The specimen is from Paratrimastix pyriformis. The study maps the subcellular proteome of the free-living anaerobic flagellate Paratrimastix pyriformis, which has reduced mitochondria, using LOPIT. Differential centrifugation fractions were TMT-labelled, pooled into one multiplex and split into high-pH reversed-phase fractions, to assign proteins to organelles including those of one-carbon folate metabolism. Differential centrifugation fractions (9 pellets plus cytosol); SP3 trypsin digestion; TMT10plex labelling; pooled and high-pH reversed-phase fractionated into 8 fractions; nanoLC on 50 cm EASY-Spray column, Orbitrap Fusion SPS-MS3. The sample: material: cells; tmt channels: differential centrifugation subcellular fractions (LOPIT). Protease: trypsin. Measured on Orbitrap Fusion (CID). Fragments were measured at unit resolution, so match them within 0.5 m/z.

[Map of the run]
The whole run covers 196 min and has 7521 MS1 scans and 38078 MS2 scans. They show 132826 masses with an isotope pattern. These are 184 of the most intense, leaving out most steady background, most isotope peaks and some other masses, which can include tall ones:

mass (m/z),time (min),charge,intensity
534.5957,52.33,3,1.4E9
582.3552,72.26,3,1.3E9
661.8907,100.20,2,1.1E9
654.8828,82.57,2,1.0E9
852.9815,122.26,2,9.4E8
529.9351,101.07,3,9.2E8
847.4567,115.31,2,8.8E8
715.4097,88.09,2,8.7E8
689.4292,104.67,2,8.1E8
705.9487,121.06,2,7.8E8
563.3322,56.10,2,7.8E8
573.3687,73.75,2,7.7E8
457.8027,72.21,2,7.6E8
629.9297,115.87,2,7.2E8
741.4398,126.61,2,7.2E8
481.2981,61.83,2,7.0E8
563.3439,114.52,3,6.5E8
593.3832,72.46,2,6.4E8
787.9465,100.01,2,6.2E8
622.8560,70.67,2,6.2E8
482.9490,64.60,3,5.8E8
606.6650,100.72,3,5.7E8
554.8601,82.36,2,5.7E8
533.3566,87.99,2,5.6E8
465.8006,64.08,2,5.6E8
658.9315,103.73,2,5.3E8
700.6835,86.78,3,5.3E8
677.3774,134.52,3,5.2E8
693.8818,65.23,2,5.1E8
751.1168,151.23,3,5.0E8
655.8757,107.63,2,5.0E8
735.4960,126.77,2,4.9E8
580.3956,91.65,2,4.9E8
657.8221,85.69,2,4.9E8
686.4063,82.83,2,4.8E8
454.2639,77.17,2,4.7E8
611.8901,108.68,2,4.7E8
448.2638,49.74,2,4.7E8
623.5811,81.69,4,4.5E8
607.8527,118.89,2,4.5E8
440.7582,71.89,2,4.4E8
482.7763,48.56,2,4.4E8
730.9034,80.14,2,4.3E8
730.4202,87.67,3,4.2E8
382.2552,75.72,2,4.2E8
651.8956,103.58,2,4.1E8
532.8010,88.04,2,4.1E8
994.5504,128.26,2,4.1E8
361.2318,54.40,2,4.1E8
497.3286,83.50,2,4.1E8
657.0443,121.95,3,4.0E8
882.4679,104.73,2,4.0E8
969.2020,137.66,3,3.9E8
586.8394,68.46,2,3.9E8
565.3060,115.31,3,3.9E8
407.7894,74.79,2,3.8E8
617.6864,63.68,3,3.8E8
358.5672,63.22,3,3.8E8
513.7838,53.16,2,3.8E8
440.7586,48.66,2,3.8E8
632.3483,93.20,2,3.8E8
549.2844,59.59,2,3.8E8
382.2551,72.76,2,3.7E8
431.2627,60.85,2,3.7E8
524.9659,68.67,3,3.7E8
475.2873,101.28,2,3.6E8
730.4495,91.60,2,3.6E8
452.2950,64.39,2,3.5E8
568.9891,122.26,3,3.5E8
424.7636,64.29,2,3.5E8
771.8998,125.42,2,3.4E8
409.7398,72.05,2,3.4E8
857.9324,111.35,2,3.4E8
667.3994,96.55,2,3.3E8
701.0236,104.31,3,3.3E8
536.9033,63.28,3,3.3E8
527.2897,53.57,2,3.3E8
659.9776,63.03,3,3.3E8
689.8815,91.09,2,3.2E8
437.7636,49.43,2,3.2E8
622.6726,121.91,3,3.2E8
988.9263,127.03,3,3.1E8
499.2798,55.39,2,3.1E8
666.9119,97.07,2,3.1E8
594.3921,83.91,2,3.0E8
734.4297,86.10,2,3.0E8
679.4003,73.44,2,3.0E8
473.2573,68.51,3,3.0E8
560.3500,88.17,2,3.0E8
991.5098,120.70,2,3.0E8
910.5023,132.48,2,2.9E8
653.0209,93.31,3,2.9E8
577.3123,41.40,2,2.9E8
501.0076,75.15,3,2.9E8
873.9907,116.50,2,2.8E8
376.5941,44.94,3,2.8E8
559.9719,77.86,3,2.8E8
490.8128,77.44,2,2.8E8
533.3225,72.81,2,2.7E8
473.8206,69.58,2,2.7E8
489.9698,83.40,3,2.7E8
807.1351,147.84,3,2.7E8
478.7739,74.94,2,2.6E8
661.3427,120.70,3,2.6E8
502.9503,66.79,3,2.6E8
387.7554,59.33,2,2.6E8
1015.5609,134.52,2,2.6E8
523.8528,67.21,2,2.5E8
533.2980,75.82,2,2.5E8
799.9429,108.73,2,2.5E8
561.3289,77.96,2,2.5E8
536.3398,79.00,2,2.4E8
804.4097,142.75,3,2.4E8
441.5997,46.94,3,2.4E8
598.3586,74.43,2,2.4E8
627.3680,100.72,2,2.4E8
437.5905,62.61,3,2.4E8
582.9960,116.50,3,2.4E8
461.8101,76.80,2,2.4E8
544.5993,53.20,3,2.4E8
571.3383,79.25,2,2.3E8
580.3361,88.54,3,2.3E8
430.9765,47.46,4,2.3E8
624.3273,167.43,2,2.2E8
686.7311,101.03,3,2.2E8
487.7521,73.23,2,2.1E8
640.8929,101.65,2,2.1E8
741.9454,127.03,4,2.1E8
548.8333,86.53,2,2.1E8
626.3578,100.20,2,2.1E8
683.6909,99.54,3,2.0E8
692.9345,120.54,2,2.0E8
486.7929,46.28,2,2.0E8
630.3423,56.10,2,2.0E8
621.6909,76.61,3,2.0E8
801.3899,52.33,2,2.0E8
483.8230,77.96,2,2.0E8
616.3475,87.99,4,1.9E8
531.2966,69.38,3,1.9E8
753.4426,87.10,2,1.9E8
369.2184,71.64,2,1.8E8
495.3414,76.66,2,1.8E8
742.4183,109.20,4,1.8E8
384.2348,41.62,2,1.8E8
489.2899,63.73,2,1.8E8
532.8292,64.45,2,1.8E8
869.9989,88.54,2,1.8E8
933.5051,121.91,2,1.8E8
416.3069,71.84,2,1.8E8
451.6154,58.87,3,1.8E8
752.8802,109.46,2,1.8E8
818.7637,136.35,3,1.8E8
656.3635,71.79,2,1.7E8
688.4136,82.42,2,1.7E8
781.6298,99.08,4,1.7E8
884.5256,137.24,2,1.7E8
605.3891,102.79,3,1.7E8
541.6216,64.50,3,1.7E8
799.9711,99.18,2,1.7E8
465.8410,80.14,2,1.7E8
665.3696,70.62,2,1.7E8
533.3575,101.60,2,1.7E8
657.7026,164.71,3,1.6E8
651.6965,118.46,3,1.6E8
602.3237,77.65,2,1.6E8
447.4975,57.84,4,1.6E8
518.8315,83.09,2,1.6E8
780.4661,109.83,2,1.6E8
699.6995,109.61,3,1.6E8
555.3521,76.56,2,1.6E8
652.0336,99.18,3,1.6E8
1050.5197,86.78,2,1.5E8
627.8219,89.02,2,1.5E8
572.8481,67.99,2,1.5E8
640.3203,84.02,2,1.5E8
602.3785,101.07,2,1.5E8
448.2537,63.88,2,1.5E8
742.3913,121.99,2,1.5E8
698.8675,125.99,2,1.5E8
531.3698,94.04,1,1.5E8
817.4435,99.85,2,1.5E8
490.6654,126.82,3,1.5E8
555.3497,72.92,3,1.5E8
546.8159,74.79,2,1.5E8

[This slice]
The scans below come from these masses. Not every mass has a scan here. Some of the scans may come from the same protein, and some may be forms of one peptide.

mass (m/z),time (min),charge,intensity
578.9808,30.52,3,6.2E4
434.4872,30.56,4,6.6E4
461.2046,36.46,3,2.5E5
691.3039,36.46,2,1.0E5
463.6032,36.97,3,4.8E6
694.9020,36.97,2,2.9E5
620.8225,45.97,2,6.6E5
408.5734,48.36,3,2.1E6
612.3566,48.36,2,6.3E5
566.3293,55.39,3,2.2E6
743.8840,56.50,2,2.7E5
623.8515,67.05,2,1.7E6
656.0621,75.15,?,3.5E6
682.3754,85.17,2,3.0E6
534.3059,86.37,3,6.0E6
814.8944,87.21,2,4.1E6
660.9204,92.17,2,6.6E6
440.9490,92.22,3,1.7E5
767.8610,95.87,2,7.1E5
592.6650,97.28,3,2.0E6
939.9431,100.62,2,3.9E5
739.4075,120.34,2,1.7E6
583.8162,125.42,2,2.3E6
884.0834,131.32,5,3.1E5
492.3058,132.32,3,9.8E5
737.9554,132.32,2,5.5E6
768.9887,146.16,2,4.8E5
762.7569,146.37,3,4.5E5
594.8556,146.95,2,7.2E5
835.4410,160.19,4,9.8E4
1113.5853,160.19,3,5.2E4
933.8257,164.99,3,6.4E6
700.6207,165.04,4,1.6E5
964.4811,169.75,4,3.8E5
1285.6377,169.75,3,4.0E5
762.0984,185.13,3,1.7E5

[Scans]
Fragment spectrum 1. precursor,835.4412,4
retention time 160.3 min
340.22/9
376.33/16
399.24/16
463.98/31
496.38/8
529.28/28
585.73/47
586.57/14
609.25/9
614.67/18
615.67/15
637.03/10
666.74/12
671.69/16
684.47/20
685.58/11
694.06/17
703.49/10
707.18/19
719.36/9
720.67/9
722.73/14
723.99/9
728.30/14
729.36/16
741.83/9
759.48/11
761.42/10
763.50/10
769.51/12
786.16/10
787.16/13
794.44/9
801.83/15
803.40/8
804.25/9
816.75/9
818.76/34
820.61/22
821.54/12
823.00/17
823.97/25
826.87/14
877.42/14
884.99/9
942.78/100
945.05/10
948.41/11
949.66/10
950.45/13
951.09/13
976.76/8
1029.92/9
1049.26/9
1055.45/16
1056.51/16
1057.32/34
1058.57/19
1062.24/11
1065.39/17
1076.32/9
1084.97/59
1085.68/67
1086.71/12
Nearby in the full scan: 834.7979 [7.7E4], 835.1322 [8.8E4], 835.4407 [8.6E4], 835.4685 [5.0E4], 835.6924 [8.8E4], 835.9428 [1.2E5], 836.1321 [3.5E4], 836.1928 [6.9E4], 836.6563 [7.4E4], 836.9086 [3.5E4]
Assignment: (tmt)-ANAVVLEMLGDLPEAEARPPENVLFVC(cam)R - 90%
Annotated peaks: 942.78 = y(16)^2; 1084.97 = y(19)^2; 684.47 = b(5); 463.98 = b(7)^2; 1057.32 = b(8); 585.73 = b(9)^2; 685.58 = b(5) iso1

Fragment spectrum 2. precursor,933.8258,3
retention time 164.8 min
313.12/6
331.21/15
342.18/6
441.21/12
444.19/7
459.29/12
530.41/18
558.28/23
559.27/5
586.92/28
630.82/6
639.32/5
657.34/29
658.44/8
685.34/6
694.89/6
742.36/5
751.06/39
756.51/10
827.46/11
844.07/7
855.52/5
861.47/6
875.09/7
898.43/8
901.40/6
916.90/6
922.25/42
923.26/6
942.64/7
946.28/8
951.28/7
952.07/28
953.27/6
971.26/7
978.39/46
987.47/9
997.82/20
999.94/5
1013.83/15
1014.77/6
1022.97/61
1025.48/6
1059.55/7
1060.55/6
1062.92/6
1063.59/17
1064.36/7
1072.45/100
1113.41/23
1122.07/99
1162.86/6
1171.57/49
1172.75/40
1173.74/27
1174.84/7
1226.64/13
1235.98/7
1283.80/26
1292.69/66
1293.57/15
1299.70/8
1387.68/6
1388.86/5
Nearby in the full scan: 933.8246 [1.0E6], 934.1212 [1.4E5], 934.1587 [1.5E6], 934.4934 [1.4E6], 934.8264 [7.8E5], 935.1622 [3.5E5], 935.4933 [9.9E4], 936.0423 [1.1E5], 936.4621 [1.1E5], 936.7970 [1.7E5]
Assignment: (tmt)-DVTGTENLISQLDANTAAVVVQNPT - 99%
Annotated peaks: 331.21 = y(3); 459.29 = y(4); 558.28 = y(5); 657.34 = y(6); 756.51 = y(7); 827.46 = y(8); 898.43 = y(9); 1299.70 = y(13); 444.19 = b(2); 1059.55 = b(8); 530.41 = b(8)^2; 586.92 = b(9)^2; 1387.68 = b(11); 751.06 = b(12)^2; 844.07 = b(14)^2; 987.47 = b(17)^2; 1022.97 = b(18)^2; 1072.45 = b(19)^2; 1122.07 = b(20)^2; 1171.57 = b(21)^2; 313.12 = y(3)-H2O; 441.21 = y(4)-H2O; 639.32 = y(6)-H2O; 942.64 = b(16)-H2O^2; 1013.83 = b(18)-H2O^2; 1226.64 = b(22)-H2O^2 or b(22)-NH3^2; 559.27 = y(5) iso1; 658.44 = y(6) iso1; 1388.86 = b(11) iso1

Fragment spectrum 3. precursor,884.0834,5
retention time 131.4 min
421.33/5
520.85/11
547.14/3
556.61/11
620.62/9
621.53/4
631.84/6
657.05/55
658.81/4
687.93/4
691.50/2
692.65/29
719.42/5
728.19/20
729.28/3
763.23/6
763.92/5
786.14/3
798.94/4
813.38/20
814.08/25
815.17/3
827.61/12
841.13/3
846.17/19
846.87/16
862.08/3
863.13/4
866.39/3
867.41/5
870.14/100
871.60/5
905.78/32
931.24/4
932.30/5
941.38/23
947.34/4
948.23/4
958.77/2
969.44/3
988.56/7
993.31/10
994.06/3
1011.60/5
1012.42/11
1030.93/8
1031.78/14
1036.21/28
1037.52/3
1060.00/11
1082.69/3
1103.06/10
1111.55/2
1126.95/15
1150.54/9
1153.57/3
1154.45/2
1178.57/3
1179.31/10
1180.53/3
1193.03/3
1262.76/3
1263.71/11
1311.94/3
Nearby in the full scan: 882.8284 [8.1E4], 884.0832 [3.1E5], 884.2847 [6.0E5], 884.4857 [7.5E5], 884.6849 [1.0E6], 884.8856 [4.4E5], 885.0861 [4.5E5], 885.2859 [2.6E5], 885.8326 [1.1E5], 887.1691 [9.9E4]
Assignment: (tmt)-QAVEALQAAEAQWLAAPHQLPAPAAGAAAAPERPSVAEAK(tmt) - 90%
Annotated peaks: 657.05 = y(10)^2; 692.65 = y(11)^2; 827.61 = y(15)^2; 1030.93 = y(20)^2; 814.08 = y(23)^3; 846.17 = y(24)^3; 993.31 = y(28)^3; 1036.21 = y(29)^3; 1060.00 = y(30)^3; 969.44 = b(7); 520.85 = b(8)^2; 1111.55 = b(9); 556.61 = b(9)^2; 905.78 = b(15)^2; 1178.57 = b(20)^2; 1262.76 = b(22)^2; 728.19 = y(12)^2 or b(5); 813.38 = b(13)^2 or a(6); 870.14 = y(25)^3 or b(14)^2

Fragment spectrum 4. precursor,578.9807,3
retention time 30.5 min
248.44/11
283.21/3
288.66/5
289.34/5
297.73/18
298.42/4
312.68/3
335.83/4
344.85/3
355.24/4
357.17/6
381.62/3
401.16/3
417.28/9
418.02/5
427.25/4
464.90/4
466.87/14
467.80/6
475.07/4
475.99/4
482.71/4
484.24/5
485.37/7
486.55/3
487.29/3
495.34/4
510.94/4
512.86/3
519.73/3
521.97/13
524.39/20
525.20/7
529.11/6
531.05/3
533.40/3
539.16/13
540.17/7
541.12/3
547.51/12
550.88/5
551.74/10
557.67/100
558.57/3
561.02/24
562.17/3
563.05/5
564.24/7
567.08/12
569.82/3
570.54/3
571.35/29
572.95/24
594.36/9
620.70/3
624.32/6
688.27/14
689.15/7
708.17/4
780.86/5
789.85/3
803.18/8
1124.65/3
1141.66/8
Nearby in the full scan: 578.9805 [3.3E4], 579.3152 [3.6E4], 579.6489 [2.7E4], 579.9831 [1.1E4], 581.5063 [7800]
Assignment: HK(tmt)VPAAVDHTM(ox)QR - 99%
Annotated peaks: 688.27 = y(5); 803.18 = y(6); 487.29 = y(8)^2; 1141.66 = y(10); 571.35 = y(10)^2; 495.34 = b(2); 248.44 = b(2)^2; 594.36 = b(3); 297.73 = b(3)^2; 417.28 = b(6)^2; 466.87 = b(7)^2; 524.39 = b(8)^2; 780.86 = b(12)^2; 572.95 = p-H2O^3; 689.15 = y(5) iso1

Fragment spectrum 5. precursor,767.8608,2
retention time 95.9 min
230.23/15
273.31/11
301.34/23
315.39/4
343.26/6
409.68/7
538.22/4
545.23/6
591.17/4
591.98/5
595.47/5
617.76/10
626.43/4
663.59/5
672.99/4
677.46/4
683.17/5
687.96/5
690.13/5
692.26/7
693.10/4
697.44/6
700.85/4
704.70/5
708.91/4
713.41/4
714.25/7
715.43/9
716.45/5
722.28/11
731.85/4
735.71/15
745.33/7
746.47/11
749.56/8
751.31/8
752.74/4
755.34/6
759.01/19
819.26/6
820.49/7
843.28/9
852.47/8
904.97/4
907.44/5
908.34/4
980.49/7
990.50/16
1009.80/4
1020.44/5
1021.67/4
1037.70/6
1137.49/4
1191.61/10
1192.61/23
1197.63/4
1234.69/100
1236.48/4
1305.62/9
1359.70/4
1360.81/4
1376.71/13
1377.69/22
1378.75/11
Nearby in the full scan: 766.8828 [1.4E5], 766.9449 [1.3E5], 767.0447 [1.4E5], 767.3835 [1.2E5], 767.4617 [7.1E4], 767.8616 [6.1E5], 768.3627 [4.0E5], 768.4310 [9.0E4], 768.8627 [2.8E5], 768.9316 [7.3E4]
Assignment: (tmt)-APFFC(cam)GAGC(cam)YR - 99%
Annotated peaks: 626.43 = y(5); 843.28 = y(7); 990.50 = y(8); 1137.49 = y(9); 1234.69 = y(10); 617.76 = y(10)^2; 301.34 = b(1); 545.23 = b(3); 692.26 = b(4); 852.47 = b(5); 980.49 = b(7); 1037.70 = b(8); 1197.63 = b(9); 1360.81 = b(10); 538.22 = y(4)-NH3; 273.31 = a(1); 759.01 = p-H2O^2; 693.10 = b(4) iso1

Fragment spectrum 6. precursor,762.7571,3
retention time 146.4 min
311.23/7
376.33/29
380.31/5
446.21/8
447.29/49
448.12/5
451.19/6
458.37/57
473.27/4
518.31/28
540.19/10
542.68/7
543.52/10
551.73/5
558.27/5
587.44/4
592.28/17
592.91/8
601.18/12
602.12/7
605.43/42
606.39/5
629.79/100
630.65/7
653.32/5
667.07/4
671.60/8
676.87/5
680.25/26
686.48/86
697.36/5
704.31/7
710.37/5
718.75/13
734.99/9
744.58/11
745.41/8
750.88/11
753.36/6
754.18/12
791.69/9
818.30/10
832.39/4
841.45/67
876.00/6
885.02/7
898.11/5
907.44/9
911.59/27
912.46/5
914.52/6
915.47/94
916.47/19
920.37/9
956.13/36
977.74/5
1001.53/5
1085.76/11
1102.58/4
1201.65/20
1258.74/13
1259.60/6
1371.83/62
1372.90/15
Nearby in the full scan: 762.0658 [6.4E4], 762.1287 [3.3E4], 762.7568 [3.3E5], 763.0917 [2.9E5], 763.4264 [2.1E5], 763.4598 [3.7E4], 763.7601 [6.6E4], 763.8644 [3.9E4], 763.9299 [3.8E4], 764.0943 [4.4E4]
Assignment: (tmt)-SFFNEFTVGLPGGVSAAK(tmt) - 99%
Annotated peaks: 376.33 = y(1); 447.29 = y(2); 518.31 = y(3); 605.43 = y(4); 704.31 = y(5); 818.30 = y(7); 915.47 = y(8); 458.37 = y(8)^2; 1085.76 = y(10); 543.52 = y(10)^2; 592.91 = y(11)^2; 1001.53 = b(6); 1102.58 = b(7); 1201.65 = b(8); 1258.74 = b(9); 629.79 = b(9)^2; 1371.83 = b(10); 686.48 = b(10)^2; 734.99 = b(11)^2; 841.45 = b(14)^2; 885.02 = b(15)^2; 920.37 = b(16)^2; 956.13 = b(17)^2; 587.44 = y(4)-H2O; 744.58 = y(6)-NH3; 446.21 = b(2)-H2O; 876.00 = b(15)-H2O^2; 911.59 = b(16)-H2O^2; 448.12 = y(2) iso1; 606.39 = y(4) iso1; 916.47 = y(8) iso1; 1259.60 = b(9) iso1; 1372.90 = b(10) iso1

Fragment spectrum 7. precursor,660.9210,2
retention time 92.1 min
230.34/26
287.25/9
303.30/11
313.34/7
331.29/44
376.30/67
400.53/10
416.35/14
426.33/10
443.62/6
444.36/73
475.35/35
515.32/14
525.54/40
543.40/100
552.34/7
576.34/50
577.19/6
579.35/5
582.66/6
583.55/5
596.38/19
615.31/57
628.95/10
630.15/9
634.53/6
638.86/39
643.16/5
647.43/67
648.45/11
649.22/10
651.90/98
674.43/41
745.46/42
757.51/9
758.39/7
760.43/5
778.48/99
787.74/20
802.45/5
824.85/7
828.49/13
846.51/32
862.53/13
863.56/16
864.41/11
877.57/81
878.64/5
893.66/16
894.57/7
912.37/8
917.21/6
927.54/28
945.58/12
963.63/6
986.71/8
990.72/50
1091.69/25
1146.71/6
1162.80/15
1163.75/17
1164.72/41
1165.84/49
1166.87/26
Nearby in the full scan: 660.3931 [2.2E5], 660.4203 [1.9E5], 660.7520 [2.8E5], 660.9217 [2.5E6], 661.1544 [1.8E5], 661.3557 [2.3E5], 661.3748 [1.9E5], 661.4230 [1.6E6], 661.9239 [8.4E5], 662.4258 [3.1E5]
Assignment: (tmt)-TIVMATVK(tmt) - 99%
Annotated peaks: 376.30 = y(1); 475.35 = y(2); 576.34 = y(3); 647.43 = y(4); 778.48 = y(5); 877.57 = y(6); 990.72 = y(7); 331.29 = b(1); 444.36 = b(2); 543.40 = b(3); 674.43 = b(4); 745.46 = b(5); 846.51 = b(6); 945.58 = b(7); 760.43 = y(5)-H2O; 426.33 = b(2)-H2O; 828.49 = b(6)-H2O; 927.54 = b(7)-H2O; 303.30 = a(1); 416.35 = a(2); 515.32 = a(3); 651.90 = p-H2O^2; 577.19 = y(3) iso1; 648.45 = y(4) iso1; 878.64 = y(6) iso1

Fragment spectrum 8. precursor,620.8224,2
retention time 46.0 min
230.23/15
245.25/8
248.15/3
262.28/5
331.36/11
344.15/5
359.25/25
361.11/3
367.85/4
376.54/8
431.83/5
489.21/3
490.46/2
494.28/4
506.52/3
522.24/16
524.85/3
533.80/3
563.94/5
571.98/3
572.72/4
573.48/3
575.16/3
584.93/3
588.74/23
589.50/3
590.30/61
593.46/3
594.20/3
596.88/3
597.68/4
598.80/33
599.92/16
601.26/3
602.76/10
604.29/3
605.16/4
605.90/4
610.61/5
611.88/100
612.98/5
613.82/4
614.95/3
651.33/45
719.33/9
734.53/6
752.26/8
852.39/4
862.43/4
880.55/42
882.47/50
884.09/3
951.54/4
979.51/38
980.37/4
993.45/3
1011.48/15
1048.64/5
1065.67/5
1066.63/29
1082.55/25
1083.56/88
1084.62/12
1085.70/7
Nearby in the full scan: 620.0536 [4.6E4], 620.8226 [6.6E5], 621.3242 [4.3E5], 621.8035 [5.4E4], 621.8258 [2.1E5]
Assignment: (tmt)-EYETQVSR - 99%
Annotated peaks: 262.28 = y(2); 361.11 = y(3); 489.21 = y(4); 245.25 = y(4)^2; 590.30 = y(5); 719.33 = y(6); 882.47 = y(7); 359.25 = b(1); 522.24 = b(2); 651.33 = b(3); 880.55 = b(5); 979.51 = b(6); 1066.63 = b(7); 344.15 = y(3)-NH3; 862.43 = b(5)-H2O; 331.36 = a(1); 494.28 = a(2); 852.39 = a(5); 951.54 = a(6); 611.88 = p-H2O^2; 980.37 = b(6) iso1

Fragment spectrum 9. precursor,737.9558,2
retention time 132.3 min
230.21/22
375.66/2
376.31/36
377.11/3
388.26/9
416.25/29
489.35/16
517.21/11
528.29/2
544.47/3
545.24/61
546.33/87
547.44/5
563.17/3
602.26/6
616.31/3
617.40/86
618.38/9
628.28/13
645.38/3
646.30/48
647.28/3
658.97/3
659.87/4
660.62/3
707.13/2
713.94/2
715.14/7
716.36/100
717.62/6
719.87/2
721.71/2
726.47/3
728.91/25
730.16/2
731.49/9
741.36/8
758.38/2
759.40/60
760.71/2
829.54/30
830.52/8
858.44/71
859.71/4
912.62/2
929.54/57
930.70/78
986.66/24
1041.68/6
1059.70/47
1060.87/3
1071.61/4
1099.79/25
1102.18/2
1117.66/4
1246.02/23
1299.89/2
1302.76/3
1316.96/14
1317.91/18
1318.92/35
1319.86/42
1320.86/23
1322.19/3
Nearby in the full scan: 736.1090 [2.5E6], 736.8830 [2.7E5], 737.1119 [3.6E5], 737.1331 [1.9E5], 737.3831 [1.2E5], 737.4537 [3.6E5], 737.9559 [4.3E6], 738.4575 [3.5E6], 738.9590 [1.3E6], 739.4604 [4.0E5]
Assignment: (tmt)-WETIVAGLK(tmt) - 99%
Annotated peaks: 376.31 = y(1); 489.35 = y(2); 546.33 = y(3); 617.40 = y(4); 716.36 = y(5); 829.54 = y(6); 930.70 = y(7); 1059.70 = y(8); 416.25 = b(1); 545.24 = b(2); 646.30 = b(3); 759.40 = b(4); 858.44 = b(5); 929.54 = b(6); 986.66 = b(7); 1099.79 = b(8); 912.62 = y(7)-H2O; 1041.68 = y(8)-H2O; 628.28 = b(3)-H2O; 741.36 = b(4)-H2O; 388.26 = a(1); 517.21 = a(2); 731.49 = a(4); 1071.61 = a(8); 728.91 = p-H2O^2; 547.44 = y(3) iso1; 647.28 = b(3) iso1; 1060.87 = y(8) iso1

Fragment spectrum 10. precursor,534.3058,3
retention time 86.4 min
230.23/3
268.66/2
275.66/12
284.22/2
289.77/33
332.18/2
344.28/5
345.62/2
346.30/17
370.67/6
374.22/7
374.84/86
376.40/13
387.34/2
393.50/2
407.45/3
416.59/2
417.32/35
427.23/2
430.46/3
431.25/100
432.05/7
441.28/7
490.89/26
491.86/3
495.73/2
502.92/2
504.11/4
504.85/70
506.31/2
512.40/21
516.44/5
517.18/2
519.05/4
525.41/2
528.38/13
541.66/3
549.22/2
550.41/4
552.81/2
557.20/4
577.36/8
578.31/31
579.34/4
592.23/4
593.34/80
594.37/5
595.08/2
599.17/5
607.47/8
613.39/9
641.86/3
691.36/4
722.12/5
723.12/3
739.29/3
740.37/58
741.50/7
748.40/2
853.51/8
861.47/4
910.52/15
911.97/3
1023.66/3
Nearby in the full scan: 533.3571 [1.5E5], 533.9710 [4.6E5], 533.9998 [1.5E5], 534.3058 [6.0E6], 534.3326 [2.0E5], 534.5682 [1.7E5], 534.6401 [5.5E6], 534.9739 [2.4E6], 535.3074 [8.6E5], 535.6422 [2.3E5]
Assignment: (tmt)-GGPHLGLFGC(cam)K(tmt) - 99%
Annotated peaks: 376.40 = y(1); 593.34 = y(3); 740.37 = y(4); 370.67 = y(4)^2; 853.51 = y(5); 427.23 = y(5)^2; 910.52 = y(6); 1023.66 = y(7); 512.40 = y(7)^2; 344.28 = b(2); 441.28 = b(3); 578.31 = b(4); 289.77 = b(4)^2; 691.36 = b(5); 346.30 = b(5)^2; 748.40 = b(6); 374.84 = b(6)^2; 861.47 = b(7); 431.25 = b(7)^2; 504.85 = b(8)^2; 613.39 = b(10)^2; 528.38 = p-H2O^3; 579.34 = b(4) iso1; 594.37 = y(3) iso1; 741.50 = y(4) iso1

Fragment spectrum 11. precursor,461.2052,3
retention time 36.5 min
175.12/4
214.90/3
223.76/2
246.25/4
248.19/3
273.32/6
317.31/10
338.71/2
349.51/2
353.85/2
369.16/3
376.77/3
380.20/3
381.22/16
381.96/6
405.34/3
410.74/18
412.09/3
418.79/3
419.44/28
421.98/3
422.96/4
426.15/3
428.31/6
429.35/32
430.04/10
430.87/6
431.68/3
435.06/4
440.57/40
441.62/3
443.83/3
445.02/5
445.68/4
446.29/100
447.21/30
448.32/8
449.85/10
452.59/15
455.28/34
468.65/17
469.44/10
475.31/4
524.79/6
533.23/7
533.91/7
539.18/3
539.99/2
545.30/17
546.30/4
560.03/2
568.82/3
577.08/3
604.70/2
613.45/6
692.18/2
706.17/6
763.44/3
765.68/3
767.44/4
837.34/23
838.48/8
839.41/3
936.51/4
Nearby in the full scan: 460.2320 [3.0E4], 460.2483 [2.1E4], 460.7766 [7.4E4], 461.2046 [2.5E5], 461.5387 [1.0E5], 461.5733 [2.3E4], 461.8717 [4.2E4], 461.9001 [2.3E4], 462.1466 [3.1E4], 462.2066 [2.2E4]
Assignment: M(ox)SHYGNMVEAAR - 98%
Annotated peaks: 175.12 = y(1); 246.25 = y(2); 317.31 = y(3); 446.29 = y(4); 545.30 = y(5); 338.71 = y(6)^2; 353.85 = b(6)^2; 837.34 = b(7); 419.44 = b(7)^2; 936.51 = b(8); 468.65 = b(8)^2; 533.23 = b(9)^2; 568.82 = b(10)^2; 455.28 = p-H2O^3; 447.21 = y(4) iso1; 546.30 = y(5) iso1; 838.48 = b(7) iso1

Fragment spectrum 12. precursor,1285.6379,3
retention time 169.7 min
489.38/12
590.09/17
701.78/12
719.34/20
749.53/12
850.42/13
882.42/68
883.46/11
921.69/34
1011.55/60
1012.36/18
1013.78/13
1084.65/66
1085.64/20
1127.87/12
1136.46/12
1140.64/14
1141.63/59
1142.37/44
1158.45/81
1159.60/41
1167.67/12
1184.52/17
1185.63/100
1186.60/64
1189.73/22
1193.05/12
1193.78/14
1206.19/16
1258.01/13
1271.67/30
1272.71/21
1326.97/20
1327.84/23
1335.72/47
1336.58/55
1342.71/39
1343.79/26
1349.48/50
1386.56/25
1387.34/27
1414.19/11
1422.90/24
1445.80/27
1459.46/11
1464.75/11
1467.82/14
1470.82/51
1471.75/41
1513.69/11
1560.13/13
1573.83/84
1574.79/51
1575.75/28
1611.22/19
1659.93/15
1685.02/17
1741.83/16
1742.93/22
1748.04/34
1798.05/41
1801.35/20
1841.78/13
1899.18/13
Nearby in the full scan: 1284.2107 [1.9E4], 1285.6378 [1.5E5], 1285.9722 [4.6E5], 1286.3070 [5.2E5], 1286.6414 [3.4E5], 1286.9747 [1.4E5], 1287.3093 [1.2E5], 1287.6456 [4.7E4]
Against scan 8, this peptide measures about 2614.26 Da heavier. The peaks in common include that scan's y(4), y(6) and y(7).
Assignment: (tmt)-SEW(kyn)LTAYTPYQPEVSQGTLQALFEYETQVSR - 85%
Annotated peaks: 489.38 = y(4); 719.34 = y(6); 882.42 = y(7); 1011.55 = y(8); 1158.45 = y(9); 1271.67 = y(10); 1342.71 = y(11); 1470.82 = y(12); 1685.02 = y(14); 1741.83 = y(15); 1141.63 = y(20)^2; 1335.72 = y(23)^2; 1386.56 = y(24)^2; 1467.82 = y(25)^2; 749.53 = b(4); 850.42 = b(5); 1084.65 = b(7); 1185.63 = b(8); 1445.80 = b(10); 1573.83 = b(11); 1136.46 = b(18)^2; 1193.05 = b(19)^2; 1349.48 = b(22)^2; 1422.90 = b(23)^2; 1748.04 = b(28)^2; 1140.64 = y(9)-H2O; 1167.67 = b(8)-H2O; 1127.87 = b(18)-H2O^2; 883.46 = y(7) iso1; 1012.36 = y(8) iso1; 1085.64 = b(7) iso1; 1159.60 = y(9) iso1; 1186.60 = b(8) iso1; 1272.71 = y(10) iso1; 1343.79 = y(11) iso1; 1471.75 = y(12) iso1; 1574.79 = b(11) iso1

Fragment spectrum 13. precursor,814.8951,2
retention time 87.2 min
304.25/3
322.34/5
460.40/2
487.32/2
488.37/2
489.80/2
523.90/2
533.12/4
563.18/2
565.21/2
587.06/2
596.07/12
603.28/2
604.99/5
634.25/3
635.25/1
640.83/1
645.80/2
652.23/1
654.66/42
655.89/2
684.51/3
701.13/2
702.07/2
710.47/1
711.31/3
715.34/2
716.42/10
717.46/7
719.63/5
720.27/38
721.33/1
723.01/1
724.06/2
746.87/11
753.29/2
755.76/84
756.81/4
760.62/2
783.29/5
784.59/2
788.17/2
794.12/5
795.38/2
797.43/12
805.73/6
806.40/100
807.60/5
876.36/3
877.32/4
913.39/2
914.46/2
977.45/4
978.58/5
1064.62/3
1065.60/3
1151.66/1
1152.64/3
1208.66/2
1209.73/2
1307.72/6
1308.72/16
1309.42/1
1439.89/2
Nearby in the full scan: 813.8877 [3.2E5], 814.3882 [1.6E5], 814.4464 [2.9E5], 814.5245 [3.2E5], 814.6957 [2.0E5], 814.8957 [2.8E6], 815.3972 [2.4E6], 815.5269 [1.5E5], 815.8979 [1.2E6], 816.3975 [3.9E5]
Assignment: (tmt)-ATSNIC(cam)TSSGVMAT - 98%
Annotated peaks: 322.34 = y(3); 565.21 = y(6); 913.39 = y(9); 716.42 = b(5); 876.36 = b(6); 977.45 = b(7); 1064.62 = b(8); 1307.72 = b(11); 304.25 = y(3)-H2O; 634.25 = y(7)-H2O; 635.25 = y(7)-H2O iso1

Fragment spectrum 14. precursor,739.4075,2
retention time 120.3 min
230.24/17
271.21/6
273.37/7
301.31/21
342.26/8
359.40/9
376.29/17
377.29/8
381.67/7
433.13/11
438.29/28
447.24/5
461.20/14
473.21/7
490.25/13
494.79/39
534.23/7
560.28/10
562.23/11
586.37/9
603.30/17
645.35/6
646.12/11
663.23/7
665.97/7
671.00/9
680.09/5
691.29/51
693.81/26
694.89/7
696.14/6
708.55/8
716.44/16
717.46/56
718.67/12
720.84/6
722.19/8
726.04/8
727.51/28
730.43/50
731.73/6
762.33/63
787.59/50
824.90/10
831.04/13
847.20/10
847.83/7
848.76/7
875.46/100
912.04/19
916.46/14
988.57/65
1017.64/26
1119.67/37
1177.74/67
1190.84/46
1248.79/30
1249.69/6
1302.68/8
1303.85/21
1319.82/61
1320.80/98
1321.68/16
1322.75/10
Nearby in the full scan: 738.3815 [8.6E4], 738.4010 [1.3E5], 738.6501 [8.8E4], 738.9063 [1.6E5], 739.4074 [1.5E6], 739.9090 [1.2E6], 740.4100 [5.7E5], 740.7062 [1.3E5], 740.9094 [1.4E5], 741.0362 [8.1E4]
Assignment: (tmt)-AC(cam)TEAILMALR - 99%
Annotated peaks: 359.40 = y(3); 490.25 = y(4); 603.30 = y(5); 716.44 = y(6); 787.59 = y(7); 916.46 = y(8); 1017.64 = y(9); 1177.74 = y(10); 301.31 = b(1); 461.20 = b(2); 562.23 = b(3); 691.29 = b(4); 762.33 = b(5); 875.46 = b(6); 988.57 = b(7); 1119.67 = b(8); 1190.84 = b(9); 1303.85 = b(10); 271.21 = y(2)-NH3; 342.26 = y(3)-NH3; 473.21 = y(4)-NH3; 586.37 = y(5)-NH3; 273.37 = a(1); 433.13 = a(2); 534.23 = a(3); 663.23 = a(4); 730.43 = p-H2O^2

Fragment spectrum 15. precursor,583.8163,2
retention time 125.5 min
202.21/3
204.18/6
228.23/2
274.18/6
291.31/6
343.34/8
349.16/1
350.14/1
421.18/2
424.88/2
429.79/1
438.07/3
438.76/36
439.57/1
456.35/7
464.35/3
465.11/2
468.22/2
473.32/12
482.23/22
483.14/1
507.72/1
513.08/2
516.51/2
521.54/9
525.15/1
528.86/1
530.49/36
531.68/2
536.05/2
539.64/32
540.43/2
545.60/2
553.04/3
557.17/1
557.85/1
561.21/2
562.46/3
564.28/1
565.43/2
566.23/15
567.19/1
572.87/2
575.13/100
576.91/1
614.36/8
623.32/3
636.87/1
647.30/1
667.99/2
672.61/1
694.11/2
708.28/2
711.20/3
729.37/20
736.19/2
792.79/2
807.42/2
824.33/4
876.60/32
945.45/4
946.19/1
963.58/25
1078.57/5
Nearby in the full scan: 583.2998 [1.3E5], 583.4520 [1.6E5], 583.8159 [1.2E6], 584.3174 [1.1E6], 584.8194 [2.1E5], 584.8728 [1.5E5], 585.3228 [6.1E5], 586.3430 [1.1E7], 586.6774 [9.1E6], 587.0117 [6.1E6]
Assignment: (tmt)-LLGTDFSNA - 99%
Annotated peaks: 204.18 = y(2); 291.31 = y(3); 711.20 = y(7); 824.33 = y(8); 343.34 = b(1); 456.35 = b(2); 614.36 = b(4); 729.37 = b(5); 876.60 = b(6); 963.58 = b(7); 274.18 = y(3)-NH3; 421.18 = y(4)-NH3; 945.45 = b(7)-H2O; 575.13 = p-H2O^2

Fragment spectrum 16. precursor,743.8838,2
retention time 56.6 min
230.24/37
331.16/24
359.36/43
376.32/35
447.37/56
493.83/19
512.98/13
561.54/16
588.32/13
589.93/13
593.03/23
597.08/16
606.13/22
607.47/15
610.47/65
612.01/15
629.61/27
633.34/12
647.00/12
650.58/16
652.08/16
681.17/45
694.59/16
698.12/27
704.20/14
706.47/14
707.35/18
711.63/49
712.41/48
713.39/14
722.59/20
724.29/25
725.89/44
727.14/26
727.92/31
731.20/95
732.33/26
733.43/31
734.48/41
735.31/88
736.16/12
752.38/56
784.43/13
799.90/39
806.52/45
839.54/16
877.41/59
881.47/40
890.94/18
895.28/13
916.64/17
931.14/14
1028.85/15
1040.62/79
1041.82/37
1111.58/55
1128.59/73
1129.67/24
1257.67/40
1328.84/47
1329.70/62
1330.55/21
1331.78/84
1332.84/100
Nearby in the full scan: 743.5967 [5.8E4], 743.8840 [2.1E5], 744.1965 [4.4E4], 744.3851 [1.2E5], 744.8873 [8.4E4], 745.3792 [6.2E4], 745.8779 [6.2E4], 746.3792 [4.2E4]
Assignment: (tmt)-ESC(cam)EAAYAK(tmt) - 99%
Annotated peaks: 376.32 = y(1); 447.37 = y(2); 610.47 = y(3); 752.38 = y(5); 881.47 = y(6); 1128.59 = y(8); 359.36 = b(1); 606.13 = b(3); 806.52 = b(5); 877.41 = b(6); 1040.62 = b(7); 1111.58 = b(8); 588.32 = b(3)-H2O; 331.16 = a(1); 707.35 = a(4); 1129.67 = y(8) iso1

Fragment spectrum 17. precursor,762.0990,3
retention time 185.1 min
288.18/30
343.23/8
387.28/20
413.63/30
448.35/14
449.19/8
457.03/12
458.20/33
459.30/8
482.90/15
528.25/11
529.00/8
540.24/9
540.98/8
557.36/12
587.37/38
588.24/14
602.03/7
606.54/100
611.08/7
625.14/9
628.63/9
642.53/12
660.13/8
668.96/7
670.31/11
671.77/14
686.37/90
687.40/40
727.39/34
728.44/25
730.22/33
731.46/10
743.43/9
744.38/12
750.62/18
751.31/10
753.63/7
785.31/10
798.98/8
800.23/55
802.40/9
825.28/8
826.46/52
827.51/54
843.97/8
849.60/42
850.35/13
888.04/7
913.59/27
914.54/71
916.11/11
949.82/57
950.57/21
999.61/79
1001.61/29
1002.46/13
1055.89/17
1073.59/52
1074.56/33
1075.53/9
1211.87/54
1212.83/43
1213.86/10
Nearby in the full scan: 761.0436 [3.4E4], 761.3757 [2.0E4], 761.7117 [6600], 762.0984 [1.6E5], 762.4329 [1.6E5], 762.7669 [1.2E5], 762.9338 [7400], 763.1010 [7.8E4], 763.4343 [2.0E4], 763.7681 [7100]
Assignment: (tmt)-IVDLGVSC(cam)PLSDIVEAVIR - 99%
Annotated peaks: 288.18 = y(2); 387.28 = y(3); 458.20 = y(4); 587.37 = y(5); 686.37 = y(6); 914.54 = y(8); 1001.61 = y(9); 606.54 = y(11)^2; 730.22 = y(13)^2; 343.23 = b(1); 557.36 = b(3); 670.31 = b(4); 727.39 = b(5); 826.46 = b(6); 913.59 = b(7); 1073.59 = b(8); 642.53 = b(10)^2; 743.43 = b(12)^2; 800.23 = b(13)^2; 849.60 = b(14)^2; 949.82 = b(16)^2; 1055.89 = b(18)^2; 798.98 = y(15)-H2O^2; 459.30 = y(4) iso1; 588.24 = y(5) iso1; 687.40 = y(6) iso1; 1002.46 = y(9) iso1; 1074.56 = b(8) iso1

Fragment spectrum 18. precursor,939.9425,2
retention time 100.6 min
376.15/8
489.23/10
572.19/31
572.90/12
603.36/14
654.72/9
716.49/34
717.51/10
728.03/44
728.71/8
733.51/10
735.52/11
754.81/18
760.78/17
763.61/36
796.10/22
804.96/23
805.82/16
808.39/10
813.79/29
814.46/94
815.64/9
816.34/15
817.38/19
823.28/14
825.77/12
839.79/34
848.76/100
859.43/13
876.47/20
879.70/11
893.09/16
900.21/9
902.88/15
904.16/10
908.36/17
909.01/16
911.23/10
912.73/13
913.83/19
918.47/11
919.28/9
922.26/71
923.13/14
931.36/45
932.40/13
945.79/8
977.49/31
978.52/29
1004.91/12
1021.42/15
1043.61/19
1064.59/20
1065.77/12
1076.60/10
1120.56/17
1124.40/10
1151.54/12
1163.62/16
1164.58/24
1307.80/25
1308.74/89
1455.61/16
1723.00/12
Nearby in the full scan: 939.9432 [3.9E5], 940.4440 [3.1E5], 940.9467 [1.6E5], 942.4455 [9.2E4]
Against scan 13, this peptide measures about 250.09 Da heavier. Recurring here: scan 13's b(5), b(6), b(7), b(8) and b(11). Moved by the same mass: that scan's y(3) to 572.19 (y(5) here), y(9) to 1163.62 (y(11) here).
Assignment: (tmt)-ATSNIC(cam)TSSGVM(ox)ATSF - 99%
Annotated peaks: 572.19 = y(5); 728.03 = y(7); 1163.62 = y(11); 489.23 = b(3); 603.36 = b(4); 716.49 = b(5); 876.47 = b(6); 977.49 = b(7); 1064.59 = b(8); 1151.54 = b(9); 1307.80 = b(11); 859.43 = b(6)-NH3; 931.36 = p-H2O^2; 717.51 = b(5) iso1; 1065.77 = b(8) iso1

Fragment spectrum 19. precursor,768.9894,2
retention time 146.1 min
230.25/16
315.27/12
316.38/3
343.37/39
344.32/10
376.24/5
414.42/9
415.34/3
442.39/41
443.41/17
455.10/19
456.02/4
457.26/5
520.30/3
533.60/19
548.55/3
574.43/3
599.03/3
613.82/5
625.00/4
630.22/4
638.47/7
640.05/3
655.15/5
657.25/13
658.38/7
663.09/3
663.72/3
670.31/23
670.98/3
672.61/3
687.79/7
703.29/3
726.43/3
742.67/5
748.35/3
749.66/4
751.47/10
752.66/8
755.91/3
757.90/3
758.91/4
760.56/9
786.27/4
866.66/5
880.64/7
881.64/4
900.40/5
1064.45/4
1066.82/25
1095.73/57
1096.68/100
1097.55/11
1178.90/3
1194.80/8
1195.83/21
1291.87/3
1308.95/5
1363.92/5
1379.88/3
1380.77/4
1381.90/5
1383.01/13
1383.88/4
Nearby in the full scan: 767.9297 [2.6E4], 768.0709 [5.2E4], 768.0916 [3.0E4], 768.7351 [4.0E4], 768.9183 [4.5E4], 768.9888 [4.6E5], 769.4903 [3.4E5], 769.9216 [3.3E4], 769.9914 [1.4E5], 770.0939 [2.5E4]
Assignment: (tmt)-LVPVLENALLAR - 75%
Annotated peaks: 1095.73 = y(10); 548.55 = y(10)^2; 1194.80 = y(11); 343.37 = b(1); 442.39 = b(2); 638.47 = b(4); 751.47 = b(5); 880.64 = b(6); 1178.90 = b(9); 1291.87 = b(10); 315.27 = a(1); 414.42 = a(2)

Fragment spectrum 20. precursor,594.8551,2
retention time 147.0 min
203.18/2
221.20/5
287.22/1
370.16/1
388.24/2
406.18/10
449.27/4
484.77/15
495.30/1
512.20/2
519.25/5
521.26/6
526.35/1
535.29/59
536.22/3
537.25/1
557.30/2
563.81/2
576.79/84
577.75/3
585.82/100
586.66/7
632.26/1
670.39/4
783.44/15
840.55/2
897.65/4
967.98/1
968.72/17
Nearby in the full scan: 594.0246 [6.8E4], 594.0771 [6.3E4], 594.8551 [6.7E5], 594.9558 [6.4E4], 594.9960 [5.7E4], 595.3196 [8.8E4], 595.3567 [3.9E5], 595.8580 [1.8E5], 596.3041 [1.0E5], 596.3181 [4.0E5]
Assignment: (tmt)-LDVLIGGATT - 99%
Annotated peaks: 221.20 = y(2); 406.18 = y(5); 519.25 = y(6); 557.30 = b(3); 670.39 = b(4); 783.44 = b(5); 840.55 = b(6); 897.65 = b(7); 968.72 = b(8); 388.24 = y(5)-H2O; 585.82 = p-H2O^2

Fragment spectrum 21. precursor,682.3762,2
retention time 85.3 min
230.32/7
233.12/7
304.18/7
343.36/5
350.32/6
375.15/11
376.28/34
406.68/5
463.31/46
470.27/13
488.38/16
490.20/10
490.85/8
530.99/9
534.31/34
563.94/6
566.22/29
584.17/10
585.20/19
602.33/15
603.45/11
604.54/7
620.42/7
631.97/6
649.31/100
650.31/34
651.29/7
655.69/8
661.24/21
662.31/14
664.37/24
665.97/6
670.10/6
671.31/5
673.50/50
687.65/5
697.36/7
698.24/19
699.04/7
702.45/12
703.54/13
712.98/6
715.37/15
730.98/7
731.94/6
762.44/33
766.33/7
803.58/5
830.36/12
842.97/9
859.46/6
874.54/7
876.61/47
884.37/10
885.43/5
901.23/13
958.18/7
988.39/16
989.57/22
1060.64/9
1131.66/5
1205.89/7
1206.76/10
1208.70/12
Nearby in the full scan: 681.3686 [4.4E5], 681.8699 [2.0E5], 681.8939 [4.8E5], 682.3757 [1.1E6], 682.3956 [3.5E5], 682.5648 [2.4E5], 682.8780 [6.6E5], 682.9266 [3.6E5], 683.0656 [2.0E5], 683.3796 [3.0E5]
Assignment: TMAALNLDASK(tmt) - 99%
Annotated peaks: 376.28 = y(1); 463.31 = y(2); 534.31 = y(3); 649.31 = y(4); 762.44 = y(5); 876.61 = y(6); 989.57 = y(7); 1060.64 = y(8); 530.99 = y(8)^2; 1131.66 = y(9); 631.97 = y(10)^2; 233.12 = b(2); 304.18 = b(3); 375.15 = b(4); 488.38 = b(5); 602.33 = b(6); 715.37 = b(7); 830.36 = b(8); 988.39 = b(10); 859.46 = y(6)-NH3; 470.27 = b(5)-H2O; 585.20 = b(6)-NH3; 697.36 = b(7)-H2O; 884.37 = b(9)-NH3; 673.50 = p-H2O^2; 650.31 = y(4) iso1; 885.43 = b(9)-NH3 iso1

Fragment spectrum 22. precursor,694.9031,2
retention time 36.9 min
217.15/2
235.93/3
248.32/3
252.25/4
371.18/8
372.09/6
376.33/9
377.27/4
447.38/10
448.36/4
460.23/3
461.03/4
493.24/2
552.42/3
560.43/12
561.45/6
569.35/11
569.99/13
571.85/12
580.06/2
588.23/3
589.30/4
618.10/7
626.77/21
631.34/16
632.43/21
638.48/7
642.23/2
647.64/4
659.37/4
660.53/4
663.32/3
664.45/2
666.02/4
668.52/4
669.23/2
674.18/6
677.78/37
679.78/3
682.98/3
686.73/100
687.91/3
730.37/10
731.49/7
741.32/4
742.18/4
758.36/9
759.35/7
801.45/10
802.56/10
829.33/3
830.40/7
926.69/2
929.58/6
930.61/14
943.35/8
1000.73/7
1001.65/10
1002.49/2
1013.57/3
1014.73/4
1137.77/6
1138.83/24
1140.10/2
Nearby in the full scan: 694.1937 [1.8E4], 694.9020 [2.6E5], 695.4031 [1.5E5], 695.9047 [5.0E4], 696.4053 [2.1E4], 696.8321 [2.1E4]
Assignment: HNHAQAVALAK(tmt) - 99%
Annotated peaks: 376.33 = y(1); 447.38 = y(2); 560.43 = y(3); 631.34 = y(4); 730.37 = y(5); 801.45 = y(6); 929.58 = y(7); 1000.73 = y(8); 1137.77 = y(9); 569.35 = y(9)^2; 626.77 = y(10)^2; 252.25 = b(2); 460.23 = b(4); 588.23 = b(5); 659.37 = b(6); 758.36 = b(7); 829.33 = b(8); 1013.57 = b(10); 371.18 = b(3)-H2O; 642.23 = b(6)-NH3; 741.32 = b(7)-NH3; 686.73 = p-NH3^2; 448.36 = y(2) iso1; 561.45 = y(3) iso1

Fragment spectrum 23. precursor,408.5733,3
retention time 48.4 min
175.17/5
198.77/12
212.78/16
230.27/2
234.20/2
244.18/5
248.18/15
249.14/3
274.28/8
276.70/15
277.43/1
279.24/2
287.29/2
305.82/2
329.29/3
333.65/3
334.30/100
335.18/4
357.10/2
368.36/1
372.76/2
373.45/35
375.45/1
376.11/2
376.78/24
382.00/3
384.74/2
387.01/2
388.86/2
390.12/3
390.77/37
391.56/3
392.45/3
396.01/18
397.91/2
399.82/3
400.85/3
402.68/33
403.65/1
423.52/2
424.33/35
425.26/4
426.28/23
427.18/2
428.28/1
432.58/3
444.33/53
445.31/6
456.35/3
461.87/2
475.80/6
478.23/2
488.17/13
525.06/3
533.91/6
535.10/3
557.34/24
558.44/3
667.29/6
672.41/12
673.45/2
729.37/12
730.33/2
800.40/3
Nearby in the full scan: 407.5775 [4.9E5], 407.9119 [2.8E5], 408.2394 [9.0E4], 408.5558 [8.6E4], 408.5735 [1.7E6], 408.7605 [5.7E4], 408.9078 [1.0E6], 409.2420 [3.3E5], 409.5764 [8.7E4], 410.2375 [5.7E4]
Assignment: (tmt)-GHAGDLAVVR - 99%
Annotated peaks: 175.17 = y(1); 274.28 = y(2); 373.45 = y(3); 444.33 = y(4); 557.34 = y(5); 672.41 = y(6); 729.37 = y(7); 800.40 = y(8); 400.85 = y(8)^2; 424.33 = b(2); 212.78 = b(2)^2; 248.18 = b(3)^2; 276.70 = b(4)^2; 667.29 = b(5); 334.30 = b(5)^2; 390.77 = b(6)^2; 475.80 = b(8)^2; 426.28 = b(7)^2 or y(4)-H2O; 402.68 = p-H2O^3; 425.26 = b(2) iso1; 445.31 = y(4) iso1; 558.44 = y(5) iso1; 673.45 = y(6) iso1; 730.33 = y(7) iso1

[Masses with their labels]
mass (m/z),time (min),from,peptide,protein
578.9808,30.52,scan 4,HK(tmt)VPAAVDHTM(ox)QR,glycine dehydrogenase (aminomethyl-transferring) (A0ABQ8UMW0)
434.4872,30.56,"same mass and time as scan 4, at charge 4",HK(tmt)VPAAVDHTM(ox)QR,glycine dehydrogenase (aminomethyl-transferring) (A0ABQ8UMW0)
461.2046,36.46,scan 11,M(ox)SHYGNMVEAAR,glycine dehydrogenase (aminomethyl-transferring) (A0ABQ8UMW0)
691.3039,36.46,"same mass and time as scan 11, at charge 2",M(ox)SHYGNMVEAAR,glycine dehydrogenase (aminomethyl-transferring) (A0ABQ8UMW0)
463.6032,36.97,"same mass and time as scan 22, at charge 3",HNHAQAVALAK(tmt),glycine dehydrogenase (aminomethyl-transferring) (A0ABQ8UMW0)
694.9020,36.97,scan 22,HNHAQAVALAK(tmt),glycine dehydrogenase (aminomethyl-transferring) (A0ABQ8UMW0)
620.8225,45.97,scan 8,(tmt)-EYETQVSR,glycine dehydrogenase (aminomethyl-transferring) (A0ABQ8UMW0)
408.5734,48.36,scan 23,(tmt)-GHAGDLAVVR,Xanthine and CO dehydrogenases maturation factor (A0ABQ8UF04)
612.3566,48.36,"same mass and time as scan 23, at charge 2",(tmt)-GHAGDLAVVR,Xanthine and CO dehydrogenases maturation factor (A0ABQ8UF04)
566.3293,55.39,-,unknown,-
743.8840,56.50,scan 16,(tmt)-ESC(cam)EAAYAK(tmt),Peptidyl-prolyl cis-trans isomerase (A0ABQ8UQI4)
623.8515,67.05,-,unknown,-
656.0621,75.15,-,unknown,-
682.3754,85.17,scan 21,TMAALNLDASK(tmt),glycine dehydrogenase (aminomethyl-transferring) (A0ABQ8UMW0)
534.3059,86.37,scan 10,(tmt)-GGPHLGLFGC(cam)K(tmt),glycine dehydrogenase (aminomethyl-transferring) (A0ABQ8UMW0)
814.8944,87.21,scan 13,(tmt)-ATSNIC(cam)TSSGVMAT,glycine dehydrogenase (aminomethyl-transferring) (A0ABQ8UMW0)
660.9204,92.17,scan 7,(tmt)-TIVMATVK(tmt),Methionine synthase (A0ABQ8UIL1)
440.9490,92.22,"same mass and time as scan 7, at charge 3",(tmt)-TIVMATVK(tmt),Methionine synthase (A0ABQ8UIL1)
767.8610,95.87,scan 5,(tmt)-APFFC(cam)GAGC(cam)YR,glycine dehydrogenase (aminomethyl-transferring) (A0ABQ8UMW0)
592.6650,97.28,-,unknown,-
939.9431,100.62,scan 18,(tmt)-ATSNIC(cam)TSSGVM(ox)ATSF,glycine dehydrogenase (aminomethyl-transferring) (A0ABQ8UMW0)
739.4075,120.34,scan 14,(tmt)-AC(cam)TEAILMALR,glycine dehydrogenase (aminomethyl-transferring) (A0ABQ8UMW0)
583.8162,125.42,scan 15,(tmt)-LLGTDFSNA,glycine dehydrogenase (aminomethyl-transferring) (A0ABQ8UMW0)
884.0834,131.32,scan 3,(tmt)-QAVEALQAAEAQWLAAPHQLPAPAAGAAAAPERPSVAEAK(tmt),Methionine synthase (A0ABQ8UIL1)
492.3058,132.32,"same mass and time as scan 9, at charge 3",(tmt)-WETIVAGLK(tmt),Methionine synthase (A0ABQ8UIL1)
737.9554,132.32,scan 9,(tmt)-WETIVAGLK(tmt),Methionine synthase (A0ABQ8UIL1)
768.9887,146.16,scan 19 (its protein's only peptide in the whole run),(tmt)-LVPVLENALLAR (uncertain),"Synaptojanin (A0ABQ8UAV4), if the peptide is right (rests on one peptide)"
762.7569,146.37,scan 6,(tmt)-SFFNEFTVGLPGGVSAAK(tmt),glycine dehydrogenase (aminomethyl-transferring) (A0ABQ8UMW0)
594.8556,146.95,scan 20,(tmt)-LDVLIGGATT,Methionine synthase (A0ABQ8UIL1)
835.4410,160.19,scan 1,(tmt)-ANAVVLEMLGDLPEAEARPPENVLFVC(cam)R,Peptidyl-prolyl cis-trans isomerase (A0ABQ8UQI4)
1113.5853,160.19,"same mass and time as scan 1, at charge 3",(tmt)-ANAVVLEMLGDLPEAEARPPENVLFVC(cam)R,Peptidyl-prolyl cis-trans isomerase (A0ABQ8UQI4)
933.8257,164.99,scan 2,(tmt)-DVTGTENLISQLDANTAAVVVQNPT,glycine dehydrogenase (aminomethyl-transferring) (A0ABQ8UMW0)
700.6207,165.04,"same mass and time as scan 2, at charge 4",(tmt)-DVTGTENLISQLDANTAAVVVQNPT,glycine dehydrogenase (aminomethyl-transferring) (A0ABQ8UMW0)
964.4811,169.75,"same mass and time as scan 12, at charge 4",(tmt)-SEW(kyn)LTAYTPYQPEVSQGTLQALFEYETQVSR,glycine dehydrogenase (aminomethyl-transferring) (A0ABQ8UMW0)
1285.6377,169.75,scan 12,(tmt)-SEW(kyn)LTAYTPYQPEVSQGTLQALFEYETQVSR,glycine dehydrogenase (aminomethyl-transferring) (A0ABQ8UMW0)
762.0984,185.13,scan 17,(tmt)-IVDLGVSC(cam)PLSDIVEAVIR,Methionine synthase (A0ABQ8UIL1)

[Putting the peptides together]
- Scans 1 and 16: 2 peptides of Peptidyl-prolyl cis-trans isomerase (PAPYR_1991, A0ABQ8UQI4). These scans cover residues 267-294 and 340-348 of its 476 residues.
- Scans 2, 4, 5, 6, 8, 10, 11, 12, 13, 14, 15, 18, 21 and 22: 14 peptides of glycine dehydrogenase (aminomethyl-transferring) (PAPYR_3126, A0ABQ8UMW0). These scans cover residues 86-160, 168-178, 206-242, 303-313, 353-368, 386-396 and 410-427 of its 479 residues.
- Scans 3, 7, 9, 17 and 20: 5 peptides of Methionine synthase (PAPYR_5128, A0ABQ8UIL1). These scans cover residues 468-476, 710-757, 779-797 and 840-849 of its 1103 residues.